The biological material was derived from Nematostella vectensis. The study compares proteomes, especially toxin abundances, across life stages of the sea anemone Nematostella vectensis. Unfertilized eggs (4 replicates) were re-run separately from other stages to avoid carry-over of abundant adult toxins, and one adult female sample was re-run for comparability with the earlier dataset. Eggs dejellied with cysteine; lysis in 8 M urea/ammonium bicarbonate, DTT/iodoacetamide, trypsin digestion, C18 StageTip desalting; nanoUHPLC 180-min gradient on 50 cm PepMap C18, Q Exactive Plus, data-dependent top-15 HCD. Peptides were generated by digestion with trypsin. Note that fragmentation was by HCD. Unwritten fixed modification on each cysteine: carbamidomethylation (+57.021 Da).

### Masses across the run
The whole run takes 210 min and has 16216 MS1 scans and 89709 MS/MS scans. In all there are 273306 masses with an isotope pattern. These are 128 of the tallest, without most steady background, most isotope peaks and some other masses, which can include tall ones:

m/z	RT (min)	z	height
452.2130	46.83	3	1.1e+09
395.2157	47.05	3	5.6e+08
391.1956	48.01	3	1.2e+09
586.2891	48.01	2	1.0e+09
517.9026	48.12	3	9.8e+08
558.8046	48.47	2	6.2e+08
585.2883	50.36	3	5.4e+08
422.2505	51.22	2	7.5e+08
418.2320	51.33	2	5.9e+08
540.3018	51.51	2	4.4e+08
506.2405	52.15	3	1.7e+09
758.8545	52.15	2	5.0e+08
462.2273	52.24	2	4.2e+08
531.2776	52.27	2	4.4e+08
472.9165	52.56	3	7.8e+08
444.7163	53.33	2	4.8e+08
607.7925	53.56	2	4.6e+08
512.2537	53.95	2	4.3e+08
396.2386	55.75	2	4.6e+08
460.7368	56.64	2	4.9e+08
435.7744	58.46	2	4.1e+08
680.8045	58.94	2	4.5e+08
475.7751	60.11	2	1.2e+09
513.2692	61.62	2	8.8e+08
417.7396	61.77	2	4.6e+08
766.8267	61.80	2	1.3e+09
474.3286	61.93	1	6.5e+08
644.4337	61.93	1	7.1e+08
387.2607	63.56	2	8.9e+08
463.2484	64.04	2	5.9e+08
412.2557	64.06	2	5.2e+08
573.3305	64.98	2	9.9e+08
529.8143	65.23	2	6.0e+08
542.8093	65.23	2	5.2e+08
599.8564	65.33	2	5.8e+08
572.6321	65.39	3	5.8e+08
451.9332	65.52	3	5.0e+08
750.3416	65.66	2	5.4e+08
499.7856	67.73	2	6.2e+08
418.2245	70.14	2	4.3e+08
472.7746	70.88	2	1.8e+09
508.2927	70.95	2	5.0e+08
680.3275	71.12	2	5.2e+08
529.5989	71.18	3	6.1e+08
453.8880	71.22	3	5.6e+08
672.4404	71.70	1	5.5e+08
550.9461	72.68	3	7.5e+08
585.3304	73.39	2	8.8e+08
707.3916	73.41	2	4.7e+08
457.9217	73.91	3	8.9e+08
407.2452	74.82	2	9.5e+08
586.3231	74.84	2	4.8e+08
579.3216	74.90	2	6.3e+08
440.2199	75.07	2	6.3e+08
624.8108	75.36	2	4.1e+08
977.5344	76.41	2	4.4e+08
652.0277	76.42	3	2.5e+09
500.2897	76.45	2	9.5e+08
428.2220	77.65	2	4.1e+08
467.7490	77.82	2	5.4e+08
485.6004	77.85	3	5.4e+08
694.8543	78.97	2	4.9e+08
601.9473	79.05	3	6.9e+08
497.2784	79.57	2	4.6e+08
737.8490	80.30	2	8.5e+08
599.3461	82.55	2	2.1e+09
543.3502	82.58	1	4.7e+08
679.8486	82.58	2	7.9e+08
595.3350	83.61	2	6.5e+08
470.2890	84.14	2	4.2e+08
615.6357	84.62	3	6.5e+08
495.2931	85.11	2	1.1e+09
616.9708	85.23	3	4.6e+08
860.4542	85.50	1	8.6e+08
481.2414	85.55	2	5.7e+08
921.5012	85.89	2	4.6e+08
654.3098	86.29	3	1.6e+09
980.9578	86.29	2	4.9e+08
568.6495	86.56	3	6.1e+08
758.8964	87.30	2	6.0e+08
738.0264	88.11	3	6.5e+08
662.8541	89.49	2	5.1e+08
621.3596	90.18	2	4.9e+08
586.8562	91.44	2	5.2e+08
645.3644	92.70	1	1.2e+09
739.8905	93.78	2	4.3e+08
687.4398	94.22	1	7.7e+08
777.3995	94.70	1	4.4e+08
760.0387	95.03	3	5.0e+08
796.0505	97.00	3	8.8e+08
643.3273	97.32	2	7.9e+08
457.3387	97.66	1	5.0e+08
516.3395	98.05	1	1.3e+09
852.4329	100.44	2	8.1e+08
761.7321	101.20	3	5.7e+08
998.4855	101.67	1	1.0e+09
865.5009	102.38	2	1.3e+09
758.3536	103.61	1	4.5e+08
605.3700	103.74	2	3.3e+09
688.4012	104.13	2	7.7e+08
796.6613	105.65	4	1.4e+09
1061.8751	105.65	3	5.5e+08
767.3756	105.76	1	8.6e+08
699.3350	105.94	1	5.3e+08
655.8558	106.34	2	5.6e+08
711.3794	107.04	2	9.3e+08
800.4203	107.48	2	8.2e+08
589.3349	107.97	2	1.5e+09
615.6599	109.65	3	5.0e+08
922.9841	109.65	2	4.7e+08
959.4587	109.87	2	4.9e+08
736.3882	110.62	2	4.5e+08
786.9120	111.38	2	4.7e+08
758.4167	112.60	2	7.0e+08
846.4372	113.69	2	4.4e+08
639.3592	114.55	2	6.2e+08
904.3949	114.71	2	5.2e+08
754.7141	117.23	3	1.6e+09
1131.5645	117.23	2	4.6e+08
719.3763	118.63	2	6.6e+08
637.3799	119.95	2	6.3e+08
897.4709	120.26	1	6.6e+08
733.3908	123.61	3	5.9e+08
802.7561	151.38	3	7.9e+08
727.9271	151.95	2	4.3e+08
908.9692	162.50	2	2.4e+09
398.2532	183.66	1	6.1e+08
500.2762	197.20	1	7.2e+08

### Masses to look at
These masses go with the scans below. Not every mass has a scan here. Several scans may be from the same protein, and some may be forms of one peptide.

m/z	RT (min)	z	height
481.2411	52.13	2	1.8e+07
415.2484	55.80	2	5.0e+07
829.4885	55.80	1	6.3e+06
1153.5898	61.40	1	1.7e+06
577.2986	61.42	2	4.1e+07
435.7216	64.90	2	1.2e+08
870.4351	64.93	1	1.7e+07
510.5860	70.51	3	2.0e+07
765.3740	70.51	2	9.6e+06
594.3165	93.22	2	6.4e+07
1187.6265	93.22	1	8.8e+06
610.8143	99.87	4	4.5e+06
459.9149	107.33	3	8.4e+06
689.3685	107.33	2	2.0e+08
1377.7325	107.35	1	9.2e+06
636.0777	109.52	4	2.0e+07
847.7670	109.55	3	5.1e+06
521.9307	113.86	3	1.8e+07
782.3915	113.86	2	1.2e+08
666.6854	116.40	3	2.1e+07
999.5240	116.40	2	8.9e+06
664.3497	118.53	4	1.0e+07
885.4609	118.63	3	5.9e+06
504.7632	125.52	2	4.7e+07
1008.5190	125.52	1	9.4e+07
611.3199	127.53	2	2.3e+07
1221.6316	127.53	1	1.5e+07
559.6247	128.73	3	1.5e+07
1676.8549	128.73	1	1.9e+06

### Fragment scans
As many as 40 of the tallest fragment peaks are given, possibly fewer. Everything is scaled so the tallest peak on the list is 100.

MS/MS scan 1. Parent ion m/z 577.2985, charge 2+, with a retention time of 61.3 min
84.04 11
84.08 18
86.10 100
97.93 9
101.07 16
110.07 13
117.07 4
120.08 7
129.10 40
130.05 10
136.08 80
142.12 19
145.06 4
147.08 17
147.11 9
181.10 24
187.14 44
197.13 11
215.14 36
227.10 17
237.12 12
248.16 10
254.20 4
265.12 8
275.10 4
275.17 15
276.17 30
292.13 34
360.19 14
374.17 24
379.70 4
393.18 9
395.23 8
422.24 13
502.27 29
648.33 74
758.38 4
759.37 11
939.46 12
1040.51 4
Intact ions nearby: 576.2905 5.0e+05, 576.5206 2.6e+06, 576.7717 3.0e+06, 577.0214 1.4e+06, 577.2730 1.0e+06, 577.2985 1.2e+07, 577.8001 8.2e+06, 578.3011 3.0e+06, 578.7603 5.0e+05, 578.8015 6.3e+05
Top candidate: ITYQPEFKQ
Match probability: 99%
Not ruled out: none
From: Vitellogenin (NEMVEDRAFT_v1g205229, A7S177)
Annotation:
ion	m/z
immonium L/I	86.10
immonium Y	136.08
y5	648.33
a2	187.14
b2	215.14
internal YQ	292.13
internal FK	276.17
internal PEFK	502.27
internal PEF	374.17
immonium K-NH3	84.08
y1	147.08
internal PE	227.10
immonium Q	101.07
y2	275.17
b3-H2O	360.19
y3	422.24
internal TY-CO	237.12
y7	939.46
immonium E-H2O	84.04
b2-H2O	197.13
y6-NH3	759.37
y1-NH3	130.05
internal TYQ	393.18
internal TY	265.12
immonium F	120.08
y6-H2O++	379.70
y8	1040.51
y6-H2O	758.38

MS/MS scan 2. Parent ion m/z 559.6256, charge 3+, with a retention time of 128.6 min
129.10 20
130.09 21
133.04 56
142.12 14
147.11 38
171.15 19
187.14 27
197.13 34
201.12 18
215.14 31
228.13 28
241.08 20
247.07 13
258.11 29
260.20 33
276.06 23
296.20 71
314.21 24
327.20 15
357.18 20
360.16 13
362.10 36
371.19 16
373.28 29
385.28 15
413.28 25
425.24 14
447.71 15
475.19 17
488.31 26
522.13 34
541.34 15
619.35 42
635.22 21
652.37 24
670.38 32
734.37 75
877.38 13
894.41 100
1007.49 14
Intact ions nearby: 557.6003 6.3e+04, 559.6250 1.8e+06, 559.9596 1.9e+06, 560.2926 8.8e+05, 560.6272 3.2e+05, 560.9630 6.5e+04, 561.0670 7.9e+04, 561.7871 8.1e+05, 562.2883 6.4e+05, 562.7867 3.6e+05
Top candidate: LTVVQELCDMDLLK
Match probability: 99%
Not ruled out: none
From: Vitellogenin (NEMVEDRAFT_v1g205229, A7S177)
Annotation:
ion	m/z
y7	894.41
y6	734.37
b3-H2O	296.20
immonium C(cam)	133.04
y5	619.35
y1	147.11
internal DMD	362.10
b2-H2O	197.13
internal CDMD	522.13
y2	260.20
b6	670.38
b2	215.14
internal QE	258.11
y3	373.28
internal VQ	228.13
y3++	187.14
y4	488.31
b4	413.28
b6-H2O	652.37
b3	314.21
internal CD	276.06
y1-NH3	130.09
y1-H2O	129.10
internal VQE	357.18
internal TV	201.12
internal DMDL	475.19
internal QEL	371.19
y7++	447.71
internal VVQ	327.20
b5	541.34
a4	385.28
y8	1007.49
internal DM	247.07
internal MDL	360.16
y7-NH3	877.38

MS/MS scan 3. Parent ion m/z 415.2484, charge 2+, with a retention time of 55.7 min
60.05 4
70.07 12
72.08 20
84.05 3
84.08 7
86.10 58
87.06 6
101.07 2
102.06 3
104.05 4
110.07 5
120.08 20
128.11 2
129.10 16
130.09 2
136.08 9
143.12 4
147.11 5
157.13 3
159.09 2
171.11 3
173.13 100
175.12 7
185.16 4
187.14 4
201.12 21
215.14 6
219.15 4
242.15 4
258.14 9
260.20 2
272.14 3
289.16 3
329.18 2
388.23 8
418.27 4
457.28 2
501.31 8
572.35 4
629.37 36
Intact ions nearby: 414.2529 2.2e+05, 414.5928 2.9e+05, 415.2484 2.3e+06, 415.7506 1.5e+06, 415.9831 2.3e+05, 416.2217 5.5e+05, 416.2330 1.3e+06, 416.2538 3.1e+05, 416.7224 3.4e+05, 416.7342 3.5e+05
Top candidate: SLGALVNR
Match probability: 99%
Not ruled out: none
From: Vitellogenin (NEMVEDRAFT_v1g205229, A7S177)
Annotation:
ion	m/z
a2	173.13
immonium L/I	86.10
y6	629.37
b2	201.12
immonium V	72.08
b3	258.14
y3	388.23
y4	501.31
y1	175.12
immonium N	87.06
a1	60.05
internal LG-CO	143.12
internal LGA	242.15
y5	572.35
y2	289.16
internal LG	171.11
y2-NH3	272.14
b4	329.18

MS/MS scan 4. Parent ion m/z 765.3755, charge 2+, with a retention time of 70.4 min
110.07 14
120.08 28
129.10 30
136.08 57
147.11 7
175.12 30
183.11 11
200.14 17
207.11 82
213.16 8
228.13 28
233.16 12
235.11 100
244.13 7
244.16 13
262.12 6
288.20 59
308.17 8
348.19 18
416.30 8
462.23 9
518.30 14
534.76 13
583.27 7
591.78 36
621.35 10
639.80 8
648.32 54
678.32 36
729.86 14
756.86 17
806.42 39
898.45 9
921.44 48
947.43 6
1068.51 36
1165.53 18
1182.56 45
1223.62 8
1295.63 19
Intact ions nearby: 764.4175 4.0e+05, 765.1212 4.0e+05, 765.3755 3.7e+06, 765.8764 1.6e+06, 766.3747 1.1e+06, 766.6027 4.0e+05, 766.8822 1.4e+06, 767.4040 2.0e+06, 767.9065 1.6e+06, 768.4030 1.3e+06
Top candidate: AYLNFDKCTELR
Match probability: 99%
Not ruled out: none
From: Vitellogenin (NEMVEDRAFT_v1g205229, A7S177)
Annotation:
ion	m/z
b2	235.11
a2	207.11
y2	288.20
immonium Y	136.08
y10++	648.32
y7	921.44
y9	1182.56
y6	806.42
y5	678.32
y9++	591.78
y8	1068.51
y1	175.12
immonium F	120.08
internal LN	228.13
y10	1295.63
b3	348.19
y9-NH3	1165.53
internal LN-CO	200.14
p-NH3++	756.86
y11++	729.86
y4	518.30
y8++	534.76
b4	462.23
y10-NH3++	639.80
y9-NH3++	583.27
internal DK	244.13
internal NF	262.12

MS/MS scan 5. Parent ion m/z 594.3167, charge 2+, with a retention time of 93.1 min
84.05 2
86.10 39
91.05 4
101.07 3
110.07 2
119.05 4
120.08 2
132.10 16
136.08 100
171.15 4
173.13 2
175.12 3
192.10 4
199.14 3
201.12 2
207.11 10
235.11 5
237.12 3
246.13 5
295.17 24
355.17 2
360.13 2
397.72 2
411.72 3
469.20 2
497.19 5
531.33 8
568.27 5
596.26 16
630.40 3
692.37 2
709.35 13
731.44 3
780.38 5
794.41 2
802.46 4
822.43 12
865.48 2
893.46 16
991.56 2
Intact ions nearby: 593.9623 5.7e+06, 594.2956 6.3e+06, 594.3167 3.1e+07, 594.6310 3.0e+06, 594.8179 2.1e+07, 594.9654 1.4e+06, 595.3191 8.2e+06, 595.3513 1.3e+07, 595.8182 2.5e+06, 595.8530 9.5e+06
Top candidate: ACQHVILAYL
Match probability: 99%
Not ruled out: none
From: Vitellogenin (NEMVEDRAFT_v1g205229, A7S177)
Annotation:
ion	m/z
immonium Y	136.08
immonium L/I	86.10
y2	295.17
b8	893.46
b5	596.26
y1	132.10
b6	709.35
b7	822.43
internal AY-CO	207.11
b4	497.19
internal AY	235.11
a5	568.27
b7++	411.72
immonium Q	101.07
a4	469.20
immonium Q-NH3	84.05
immonium H	110.07
b3	360.13

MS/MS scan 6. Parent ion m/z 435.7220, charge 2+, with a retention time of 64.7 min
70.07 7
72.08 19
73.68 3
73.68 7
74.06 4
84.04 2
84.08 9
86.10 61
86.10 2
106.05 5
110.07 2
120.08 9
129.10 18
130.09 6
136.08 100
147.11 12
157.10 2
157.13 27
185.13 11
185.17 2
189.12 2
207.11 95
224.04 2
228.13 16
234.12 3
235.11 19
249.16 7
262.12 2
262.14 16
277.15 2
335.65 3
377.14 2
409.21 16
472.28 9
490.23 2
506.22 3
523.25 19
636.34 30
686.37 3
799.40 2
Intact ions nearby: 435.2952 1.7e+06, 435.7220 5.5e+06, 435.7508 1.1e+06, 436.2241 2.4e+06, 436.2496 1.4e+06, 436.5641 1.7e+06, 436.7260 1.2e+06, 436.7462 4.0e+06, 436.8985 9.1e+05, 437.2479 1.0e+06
Relative to scan 4, the neutral mass is about 659.31 Da lighter. The peaks in common include that scan's b2. Moved by the same mass: that scan's y6 to 147.11 (y1 here), y7 to 262.14 (y2 here), y8 to 409.21 (y3 here), y9 to 523.25 (y4 here), y10 to 636.34 (y5 here).
Top candidate: AYLNFDK
Match probability: 99%
Not ruled out: none
From: Vitellogenin (NEMVEDRAFT_v1g205229, A7S177)
Annotation:
ion	m/z
immonium Y	136.08
a2	207.11
immonium L/I	86.10
y5	636.34
y4	523.25
b2	235.11
y1-H2O	129.10
y3	409.21
y2	262.14
internal LN	228.13
y1	147.11
immonium K-NH3	84.08
immonium F	120.08
internal YL-CO	249.16
y1-NH3	130.09
y4-NH3	506.22
internal NF-CO	234.12
internal NF	262.12
internal NFD	377.14
y6	799.40
internal LNFD	490.23
internal YL	277.15

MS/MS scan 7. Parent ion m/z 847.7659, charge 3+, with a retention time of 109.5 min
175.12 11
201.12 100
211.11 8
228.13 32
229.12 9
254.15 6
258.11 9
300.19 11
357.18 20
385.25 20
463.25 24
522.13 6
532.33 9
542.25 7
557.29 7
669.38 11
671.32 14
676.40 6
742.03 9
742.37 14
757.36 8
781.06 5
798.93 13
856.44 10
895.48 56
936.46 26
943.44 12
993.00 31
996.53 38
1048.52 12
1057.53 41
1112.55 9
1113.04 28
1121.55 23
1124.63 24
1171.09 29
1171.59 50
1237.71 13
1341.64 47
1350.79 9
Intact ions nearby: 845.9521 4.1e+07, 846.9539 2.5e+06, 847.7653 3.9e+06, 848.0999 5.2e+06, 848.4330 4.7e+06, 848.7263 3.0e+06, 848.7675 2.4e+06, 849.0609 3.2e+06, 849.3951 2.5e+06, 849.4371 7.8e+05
Top candidate: TVVQELCDMDLLKTPEHFPIR
Match probability: 99%
Not ruled out: none
From: Vitellogenin (NEMVEDRAFT_v1g205229, A7S177)
Annotation:
ion	m/z
b2	201.12
y7	895.48
y19++ isotope	1171.59
y17++	1057.53
y8	996.53
internal VQ	228.13
y16++	993.00
y19++	1171.09
y18-NH3++	1113.04
y15++	936.46
y9	1124.63
y18++	1121.55
internal VQE	357.18
y3	385.25
y10	1237.71
y13++	798.93
y17-H2O++	1048.52
y5	669.38
y1	175.12
b3	300.19
y14++	856.44
y18-H2O++	1112.55
y4	532.33
internal QE	258.11
y11	1350.79
internal DL	229.12
b5	557.29
internal CDMD	522.13
y19+++	781.06

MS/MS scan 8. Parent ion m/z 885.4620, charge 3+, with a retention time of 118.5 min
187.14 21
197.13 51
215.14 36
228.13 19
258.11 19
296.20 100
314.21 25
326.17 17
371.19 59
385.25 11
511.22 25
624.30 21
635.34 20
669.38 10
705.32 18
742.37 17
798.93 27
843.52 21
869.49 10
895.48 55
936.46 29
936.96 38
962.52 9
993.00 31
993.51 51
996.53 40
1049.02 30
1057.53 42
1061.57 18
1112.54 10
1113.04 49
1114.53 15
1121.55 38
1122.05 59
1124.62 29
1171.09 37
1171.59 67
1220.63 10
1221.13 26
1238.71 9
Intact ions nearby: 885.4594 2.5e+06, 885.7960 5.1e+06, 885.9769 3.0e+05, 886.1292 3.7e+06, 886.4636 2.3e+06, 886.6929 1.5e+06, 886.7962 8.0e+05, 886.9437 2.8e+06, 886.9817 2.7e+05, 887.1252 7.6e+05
Against scan 7, the neutral mass is about 113.09 Da heavier. Recurring here: that scan's y8, y9, y13++, y15++, y16++, y17++, y18++ and y19++. Moved by the same mass: scan 7's b2 to 314.21 (b3 here).
Top candidate: LTVVQELCDMDLLKTPEHFPIR
Match probability: 99%
Not ruled out: none
From: Vitellogenin (NEMVEDRAFT_v1g205229, A7S177)
Annotation:
ion	m/z
b3-H2O	296.20
y19++ isotope	1171.59
internal QEL	371.19
y18++ isotope	1122.05
y7	895.48
b2-H2O	197.13
b17++	993.51
y18-NH3++	1113.04
y17++	1057.53
y8	996.53
y18++	1121.55
y15++ isotope	936.96
y19++	1171.09
b2	215.14
y16++	993.00
y17-NH3++	1049.02
y15++	936.46
y9	1124.62
y13++	798.93
y20++ isotope	1221.13
b3	314.21
a2	187.14
internal VQ	228.13
internal QE	258.11
y3	385.25
y20++	1220.63
y18-H2O++	1112.54
y5	669.38

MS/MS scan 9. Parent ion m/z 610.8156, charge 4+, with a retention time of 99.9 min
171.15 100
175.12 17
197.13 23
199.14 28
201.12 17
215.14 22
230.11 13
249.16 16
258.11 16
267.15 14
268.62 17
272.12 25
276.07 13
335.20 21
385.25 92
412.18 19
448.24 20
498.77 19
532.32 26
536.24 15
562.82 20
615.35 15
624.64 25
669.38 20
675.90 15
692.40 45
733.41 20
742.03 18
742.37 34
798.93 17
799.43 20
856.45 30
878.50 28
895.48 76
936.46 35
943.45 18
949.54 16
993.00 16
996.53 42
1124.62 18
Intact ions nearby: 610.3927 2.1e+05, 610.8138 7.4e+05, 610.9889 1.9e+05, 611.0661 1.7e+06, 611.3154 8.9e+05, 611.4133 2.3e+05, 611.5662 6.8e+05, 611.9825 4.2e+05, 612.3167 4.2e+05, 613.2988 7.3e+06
Relative to scan 7, the neutral mass is about 101.04 Da lighter. Recurring here: that scan's y5, y7, y8, y9, y13++, y14++, y15++ and y16++. Shifted by that mass: scan 7's b3 to 199.14 (b2 here).
Top candidate: VVQELCDMDLLKTPEHFPIR
Match probability: 99%
Not ruled out: none
From: Vitellogenin (NEMVEDRAFT_v1g205229, A7S177)
Annotation:
ion	m/z
a2	171.15
y3	385.25
y7	895.48
y8	996.53
y15++	936.46
y14++	856.45
b2	199.14
y4	532.32
y15+++	624.64
y5++	335.20
y13++ isotope	799.43
y5	669.38
y7++	448.24
y9++	562.82
y12++	733.41
y8++	498.77
y9	1124.62
y13++	798.93
y1	175.12
y16++	993.00
internal QE	258.11
y11++	675.90
internal CD	276.07
internal QE-CO	230.11

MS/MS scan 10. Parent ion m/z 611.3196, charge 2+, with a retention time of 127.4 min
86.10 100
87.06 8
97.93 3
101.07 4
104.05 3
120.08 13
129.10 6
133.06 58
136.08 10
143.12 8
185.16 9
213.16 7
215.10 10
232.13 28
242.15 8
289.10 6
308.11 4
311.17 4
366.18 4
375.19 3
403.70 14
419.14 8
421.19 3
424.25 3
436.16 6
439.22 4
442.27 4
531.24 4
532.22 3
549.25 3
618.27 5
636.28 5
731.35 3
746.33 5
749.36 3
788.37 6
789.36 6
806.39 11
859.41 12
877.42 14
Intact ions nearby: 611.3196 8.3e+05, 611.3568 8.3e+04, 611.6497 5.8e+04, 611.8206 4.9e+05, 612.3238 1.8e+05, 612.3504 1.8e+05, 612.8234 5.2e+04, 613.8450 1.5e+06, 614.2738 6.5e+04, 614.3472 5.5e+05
Top candidate: QCFLSLGALVN
Match probability: 99%
Not ruled out: none
From: Vitellogenin (NEMVEDRAFT_v1g205229, A7S177)
Annotation:
ion	m/z
immonium L/I	86.10
y1	133.06
y2	232.13
b8	877.42
immonium F	120.08
b8-H2O	859.41
b7	806.39
y2-NH3	215.10
internal LV-CO	185.16
b3-NH3	419.14
immonium N	87.06
internal LGA	242.15
internal LV	213.16
b2	289.10
b3	436.16
b7-NH3	789.36
b7-H2O	788.37
b5-H2O	618.27
b5	636.28
internal CF	308.11
a1	101.07
b4-H2O	531.24
b4	549.25
b4-NH3	532.22
b6	749.36
internal CFL	421.19
b6-H2O	731.35

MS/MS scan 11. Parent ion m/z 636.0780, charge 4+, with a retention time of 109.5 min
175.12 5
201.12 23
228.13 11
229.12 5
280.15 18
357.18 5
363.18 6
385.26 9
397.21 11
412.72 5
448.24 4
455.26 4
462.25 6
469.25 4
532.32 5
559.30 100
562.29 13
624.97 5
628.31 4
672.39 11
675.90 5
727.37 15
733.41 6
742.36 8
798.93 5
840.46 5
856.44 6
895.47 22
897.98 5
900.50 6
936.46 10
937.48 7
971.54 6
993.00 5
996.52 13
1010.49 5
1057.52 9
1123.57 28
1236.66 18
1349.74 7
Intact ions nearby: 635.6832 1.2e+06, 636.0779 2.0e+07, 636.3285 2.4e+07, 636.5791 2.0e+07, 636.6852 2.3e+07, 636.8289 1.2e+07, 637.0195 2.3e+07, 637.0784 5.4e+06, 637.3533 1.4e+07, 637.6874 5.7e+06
Same neutral mass as scan 7, at another charge and at about the same time. Shared peaks include that scan's y4, y7, y8, y13++, y14++, y15++, y16++ and y17++.
Top candidate: TVVQELCDMDLLKTPEHFPIR
Match probability: 99%
Not ruled out: none
From: Vitellogenin (NEMVEDRAFT_v1g205229, A7S177)
Annotation:
ion	m/z
b2	201.12
y7	895.47
y8	996.52
y15++	936.46
y3	385.26
y17++	1057.52
y14++	856.44
y12++	733.41
y1	175.12
y4	532.32
internal VQE	357.18
y16++	993.00
y13++	798.93
y11++	675.90
y7++	448.24

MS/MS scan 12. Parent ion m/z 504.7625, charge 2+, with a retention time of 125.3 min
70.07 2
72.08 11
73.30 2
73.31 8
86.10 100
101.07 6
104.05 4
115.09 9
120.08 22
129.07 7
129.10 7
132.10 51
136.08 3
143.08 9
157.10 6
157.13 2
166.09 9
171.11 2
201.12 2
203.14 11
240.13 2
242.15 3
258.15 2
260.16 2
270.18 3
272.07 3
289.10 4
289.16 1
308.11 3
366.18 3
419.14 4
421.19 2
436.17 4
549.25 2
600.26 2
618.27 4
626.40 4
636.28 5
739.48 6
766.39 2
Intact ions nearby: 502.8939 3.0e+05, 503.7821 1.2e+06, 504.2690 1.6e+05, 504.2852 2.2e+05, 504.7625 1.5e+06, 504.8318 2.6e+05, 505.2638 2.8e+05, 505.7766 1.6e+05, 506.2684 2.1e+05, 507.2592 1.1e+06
Compared with scan 10, this peptide measures about 213.11 Da lighter. Shared peaks include that scan's b2, b3, b4 and b5.
Top candidate: QCFLSLGAL
Match probability: 99%
Not ruled out: none
From: Vitellogenin (NEMVEDRAFT_v1g205229, A7S177)
Annotation:
ion	m/z
immonium L/I	86.10
y1	132.10
immonium F	120.08
y2	203.14
internal GA	129.07
a1	101.07
b5	636.28
b3-NH3	419.14
b3	436.17
b2	289.10
b5-H2O	618.27
internal CF	308.11
b2-NH3	272.07
y3-H2O	242.15
internal LS	201.12
y3	260.16
internal CFL	421.19
internal SLG-H2O	240.13
internal SLG	258.15
internal LG	171.11
b4	549.25

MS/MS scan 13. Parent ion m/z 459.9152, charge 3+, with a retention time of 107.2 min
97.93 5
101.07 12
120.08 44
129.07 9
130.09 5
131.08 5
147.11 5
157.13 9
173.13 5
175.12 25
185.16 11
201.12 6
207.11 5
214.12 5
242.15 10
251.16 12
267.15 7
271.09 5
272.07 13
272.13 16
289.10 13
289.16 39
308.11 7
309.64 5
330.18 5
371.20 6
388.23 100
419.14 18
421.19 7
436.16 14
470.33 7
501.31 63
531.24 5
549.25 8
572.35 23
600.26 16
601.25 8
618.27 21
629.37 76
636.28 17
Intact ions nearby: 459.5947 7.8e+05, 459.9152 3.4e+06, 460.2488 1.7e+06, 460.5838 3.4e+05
Relative to scan 10, the neutral mass is about 156.10 Da heavier. Recurring here: that scan's b2, b3, b4 and b5. Moved by the same mass: scan 10's y1 to 289.16 (y2 here), y2 to 388.23 (y3 here).
Top candidate: QCFLSLGALVNR
Match probability: 99%
Not ruled out: none
From: Vitellogenin (NEMVEDRAFT_v1g205229, A7S177)
Annotation:
ion	m/z
y3	388.23
y6	629.37
y4	501.31
immonium F	120.08
y2	289.16
y1	175.12
y5	572.35
b5-H2O	618.27
b3-NH3	419.14
b5	636.28
y2-NH3	272.13
b3	436.16
b2-NH3	272.07
b2	289.10
a1	101.07
y4++	251.16
internal LGA	242.15
internal GA	129.07
b4	549.25
internal CF	308.11
internal CFL	421.19
internal LS	201.12
y3-NH3	371.20
internal VN	214.12
internal LS-CO	173.13
b4-H2O	531.24
b2-H2O	271.09

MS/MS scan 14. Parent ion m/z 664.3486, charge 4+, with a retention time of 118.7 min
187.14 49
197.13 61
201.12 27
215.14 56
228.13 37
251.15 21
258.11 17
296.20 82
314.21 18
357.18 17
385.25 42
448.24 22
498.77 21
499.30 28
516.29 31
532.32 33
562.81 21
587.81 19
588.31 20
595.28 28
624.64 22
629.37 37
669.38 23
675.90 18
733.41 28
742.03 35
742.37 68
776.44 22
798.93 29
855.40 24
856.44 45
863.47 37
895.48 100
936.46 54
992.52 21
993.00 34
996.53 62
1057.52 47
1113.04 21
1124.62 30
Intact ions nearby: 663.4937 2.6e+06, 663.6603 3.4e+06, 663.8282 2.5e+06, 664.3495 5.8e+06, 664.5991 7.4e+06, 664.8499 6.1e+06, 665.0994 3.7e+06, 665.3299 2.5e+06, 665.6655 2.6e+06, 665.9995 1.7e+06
The same neutral mass as scan 8, at another charge and at about the same time. Shared peaks include that scan's y5, y7, y8, y9, y13++, y15++, y16++ and y17++.
Top candidate: LTVVQELCDMDLLKTPEHFPIR
Match probability: 99%
Not ruled out: none
From: Vitellogenin (NEMVEDRAFT_v1g205229, A7S177)
Annotation:
ion	m/z
y7	895.48
b3-H2O	296.20
y8	996.53
b2-H2O	197.13
b2	215.14
y15++	936.46
a2	187.14
y17++	1057.52
y14++	856.44
y3	385.25
internal VQ	228.13
y16++	993.00
y4	532.32
y9	1124.62
y13++	798.93
y12++	733.41
internal TV	201.12
y5	669.38
y7++	448.24
y15+++	624.64
y9++	562.81
y18-NH3++	1113.04
y8++	498.77
y11++	675.90
b3	314.21
internal QE	258.11
internal VQE	357.18

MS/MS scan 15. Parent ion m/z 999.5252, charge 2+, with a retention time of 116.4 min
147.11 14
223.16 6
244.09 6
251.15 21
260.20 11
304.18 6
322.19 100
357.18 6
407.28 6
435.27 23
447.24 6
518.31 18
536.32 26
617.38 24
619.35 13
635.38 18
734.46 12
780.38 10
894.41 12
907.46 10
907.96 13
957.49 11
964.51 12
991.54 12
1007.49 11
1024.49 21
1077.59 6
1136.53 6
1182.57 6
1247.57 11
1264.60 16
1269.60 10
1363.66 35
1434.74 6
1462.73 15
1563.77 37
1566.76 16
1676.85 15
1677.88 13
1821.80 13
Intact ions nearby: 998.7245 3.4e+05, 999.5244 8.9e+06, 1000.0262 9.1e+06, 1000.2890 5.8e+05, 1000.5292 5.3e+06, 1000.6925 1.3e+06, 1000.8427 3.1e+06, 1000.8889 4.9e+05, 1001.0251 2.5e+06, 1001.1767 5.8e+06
Relative to scan 2, the neutral mass is about 321.18 Da heavier. Shared peaks include that scan's y1, y2, y5, y7 and y8. Moved by the same mass: scan 2's b2 to 536.32 (b5 here), b3 to 635.38 (b6 here), b4 to 734.46 (b7 here).
Top candidate: LAHLTVVQELCDMDLLK
Match probability: 99%
Not ruled out: none
From: Vitellogenin (NEMVEDRAFT_v1g205229, A7S177)
Annotation:
ion	m/z
b3	322.19
y13	1563.77
y11	1363.66
b5	536.32
b6-H2O	617.38
b4	435.27
internal HL	251.15
b6	635.38
b5-H2O	518.31
y10	1264.60
y14	1676.85
y12	1462.73
y1	147.11
y5	619.35
y15++ isotope	907.96
b7	734.46
y7	894.41
y2	260.20
y10-NH3	1247.57
y8	1007.49
y15++	907.46
internal HL-CO	223.16
a4	407.28
y9	1136.53
b3-H2O	304.18
internal VQE	357.18

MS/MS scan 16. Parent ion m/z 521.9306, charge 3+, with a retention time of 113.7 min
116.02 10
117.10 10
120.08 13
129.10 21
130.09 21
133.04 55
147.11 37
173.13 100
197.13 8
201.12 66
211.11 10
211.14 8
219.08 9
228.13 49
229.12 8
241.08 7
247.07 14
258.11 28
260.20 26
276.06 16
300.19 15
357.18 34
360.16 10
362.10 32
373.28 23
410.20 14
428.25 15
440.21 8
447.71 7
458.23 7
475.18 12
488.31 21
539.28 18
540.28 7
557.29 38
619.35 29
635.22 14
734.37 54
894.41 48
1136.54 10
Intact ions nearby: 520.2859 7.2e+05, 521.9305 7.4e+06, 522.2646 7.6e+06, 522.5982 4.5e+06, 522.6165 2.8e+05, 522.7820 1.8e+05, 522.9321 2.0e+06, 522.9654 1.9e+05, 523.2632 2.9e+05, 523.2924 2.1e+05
Against scan 2, this peptide measures about 113.08 Da lighter. Recurring here: that scan's y1, y2, y3, y4, y5, y6, y7 and y7++. Shifted by that mass: that scan's b3 to 201.12 (b2 here), b4 to 300.19 (b3 here), b5 to 428.25 (b4 here), b6 to 557.29 (b5 here).
Top candidate: TVVQELCDMDLLK
Match probability: 99%
Not ruled out: none
From: Vitellogenin (NEMVEDRAFT_v1g205229, A7S177)
Annotation:
ion	m/z
a2	173.13
b2	201.12
immonium C(cam)	133.04
y6	734.37
internal VQ	228.13
y7	894.41
b5	557.29
y1	147.11
internal VQE	357.18
internal DMD	362.10
y5	619.35
internal QE	258.11
y2	260.20
y3	373.28
y1-H2O	129.10
y4	488.31
y1-NH3	130.09
b5-H2O	539.28
internal CD	276.06
b3	300.19
b4	428.25
internal DM	247.07
internal DMDL	475.18
internal MDL	360.16
y9	1136.54
internal DM-CO	219.08
internal DL	229.12
y7++	447.71

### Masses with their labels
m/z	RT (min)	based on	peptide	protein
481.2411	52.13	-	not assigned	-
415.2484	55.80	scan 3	SLGALVNR	Vitellogenin (A7S177)
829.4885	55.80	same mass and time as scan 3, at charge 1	SLGALVNR	Vitellogenin (A7S177)
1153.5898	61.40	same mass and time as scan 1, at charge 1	ITYQPEFKQ	Vitellogenin (A7S177)
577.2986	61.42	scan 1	ITYQPEFKQ	Vitellogenin (A7S177)
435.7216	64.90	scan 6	AYLNFDK	Vitellogenin (A7S177)
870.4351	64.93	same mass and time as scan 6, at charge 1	AYLNFDK	Vitellogenin (A7S177)
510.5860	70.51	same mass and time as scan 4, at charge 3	AYLNFDKCTELR	Vitellogenin (A7S177)
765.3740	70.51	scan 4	AYLNFDKCTELR	Vitellogenin (A7S177)
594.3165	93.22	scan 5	ACQHVILAYL	Vitellogenin (A7S177)
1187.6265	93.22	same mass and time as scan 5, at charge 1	ACQHVILAYL	Vitellogenin (A7S177)
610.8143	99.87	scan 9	VVQELCDMDLLKTPEHFPIR	Vitellogenin (A7S177)
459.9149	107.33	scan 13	QCFLSLGALVNR	Vitellogenin (A7S177)
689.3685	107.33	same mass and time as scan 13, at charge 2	QCFLSLGALVNR	Vitellogenin (A7S177)
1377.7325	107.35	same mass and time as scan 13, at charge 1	QCFLSLGALVNR	Vitellogenin (A7S177)
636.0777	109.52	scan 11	TVVQELCDMDLLKTPEHFPIR	Vitellogenin (A7S177)
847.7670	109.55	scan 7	TVVQELCDMDLLKTPEHFPIR	Vitellogenin (A7S177)
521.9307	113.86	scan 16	TVVQELCDMDLLK	Vitellogenin (A7S177)
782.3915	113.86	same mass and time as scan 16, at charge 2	TVVQELCDMDLLK	Vitellogenin (A7S177)
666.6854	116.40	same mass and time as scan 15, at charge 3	LAHLTVVQELCDMDLLK	Vitellogenin (A7S177)
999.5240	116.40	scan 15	LAHLTVVQELCDMDLLK	Vitellogenin (A7S177)
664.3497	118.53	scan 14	LTVVQELCDMDLLKTPEHFPIR	Vitellogenin (A7S177)
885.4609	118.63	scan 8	LTVVQELCDMDLLKTPEHFPIR	Vitellogenin (A7S177)
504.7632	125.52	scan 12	QCFLSLGAL	Vitellogenin (A7S177)
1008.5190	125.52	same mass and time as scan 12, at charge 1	QCFLSLGAL	Vitellogenin (A7S177)
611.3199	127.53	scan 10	QCFLSLGALVN	Vitellogenin (A7S177)
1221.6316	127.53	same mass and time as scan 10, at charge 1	QCFLSLGALVN	Vitellogenin (A7S177)
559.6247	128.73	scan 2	LTVVQELCDMDLLK	Vitellogenin (A7S177)
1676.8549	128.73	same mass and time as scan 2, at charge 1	LTVVQELCDMDLLK	Vitellogenin (A7S177)

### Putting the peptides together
- Scans 1, 2, 3, 4, 5, 6, 7, 8, 9, 10, 11, 12, 13, 14, 15 and 16: 14 peptides of Vitellogenin (NEMVEDRAFT_v1g205229, A7S177). These scans cover residues 489-513, 515-535 and 577-595 of its 1488 residues.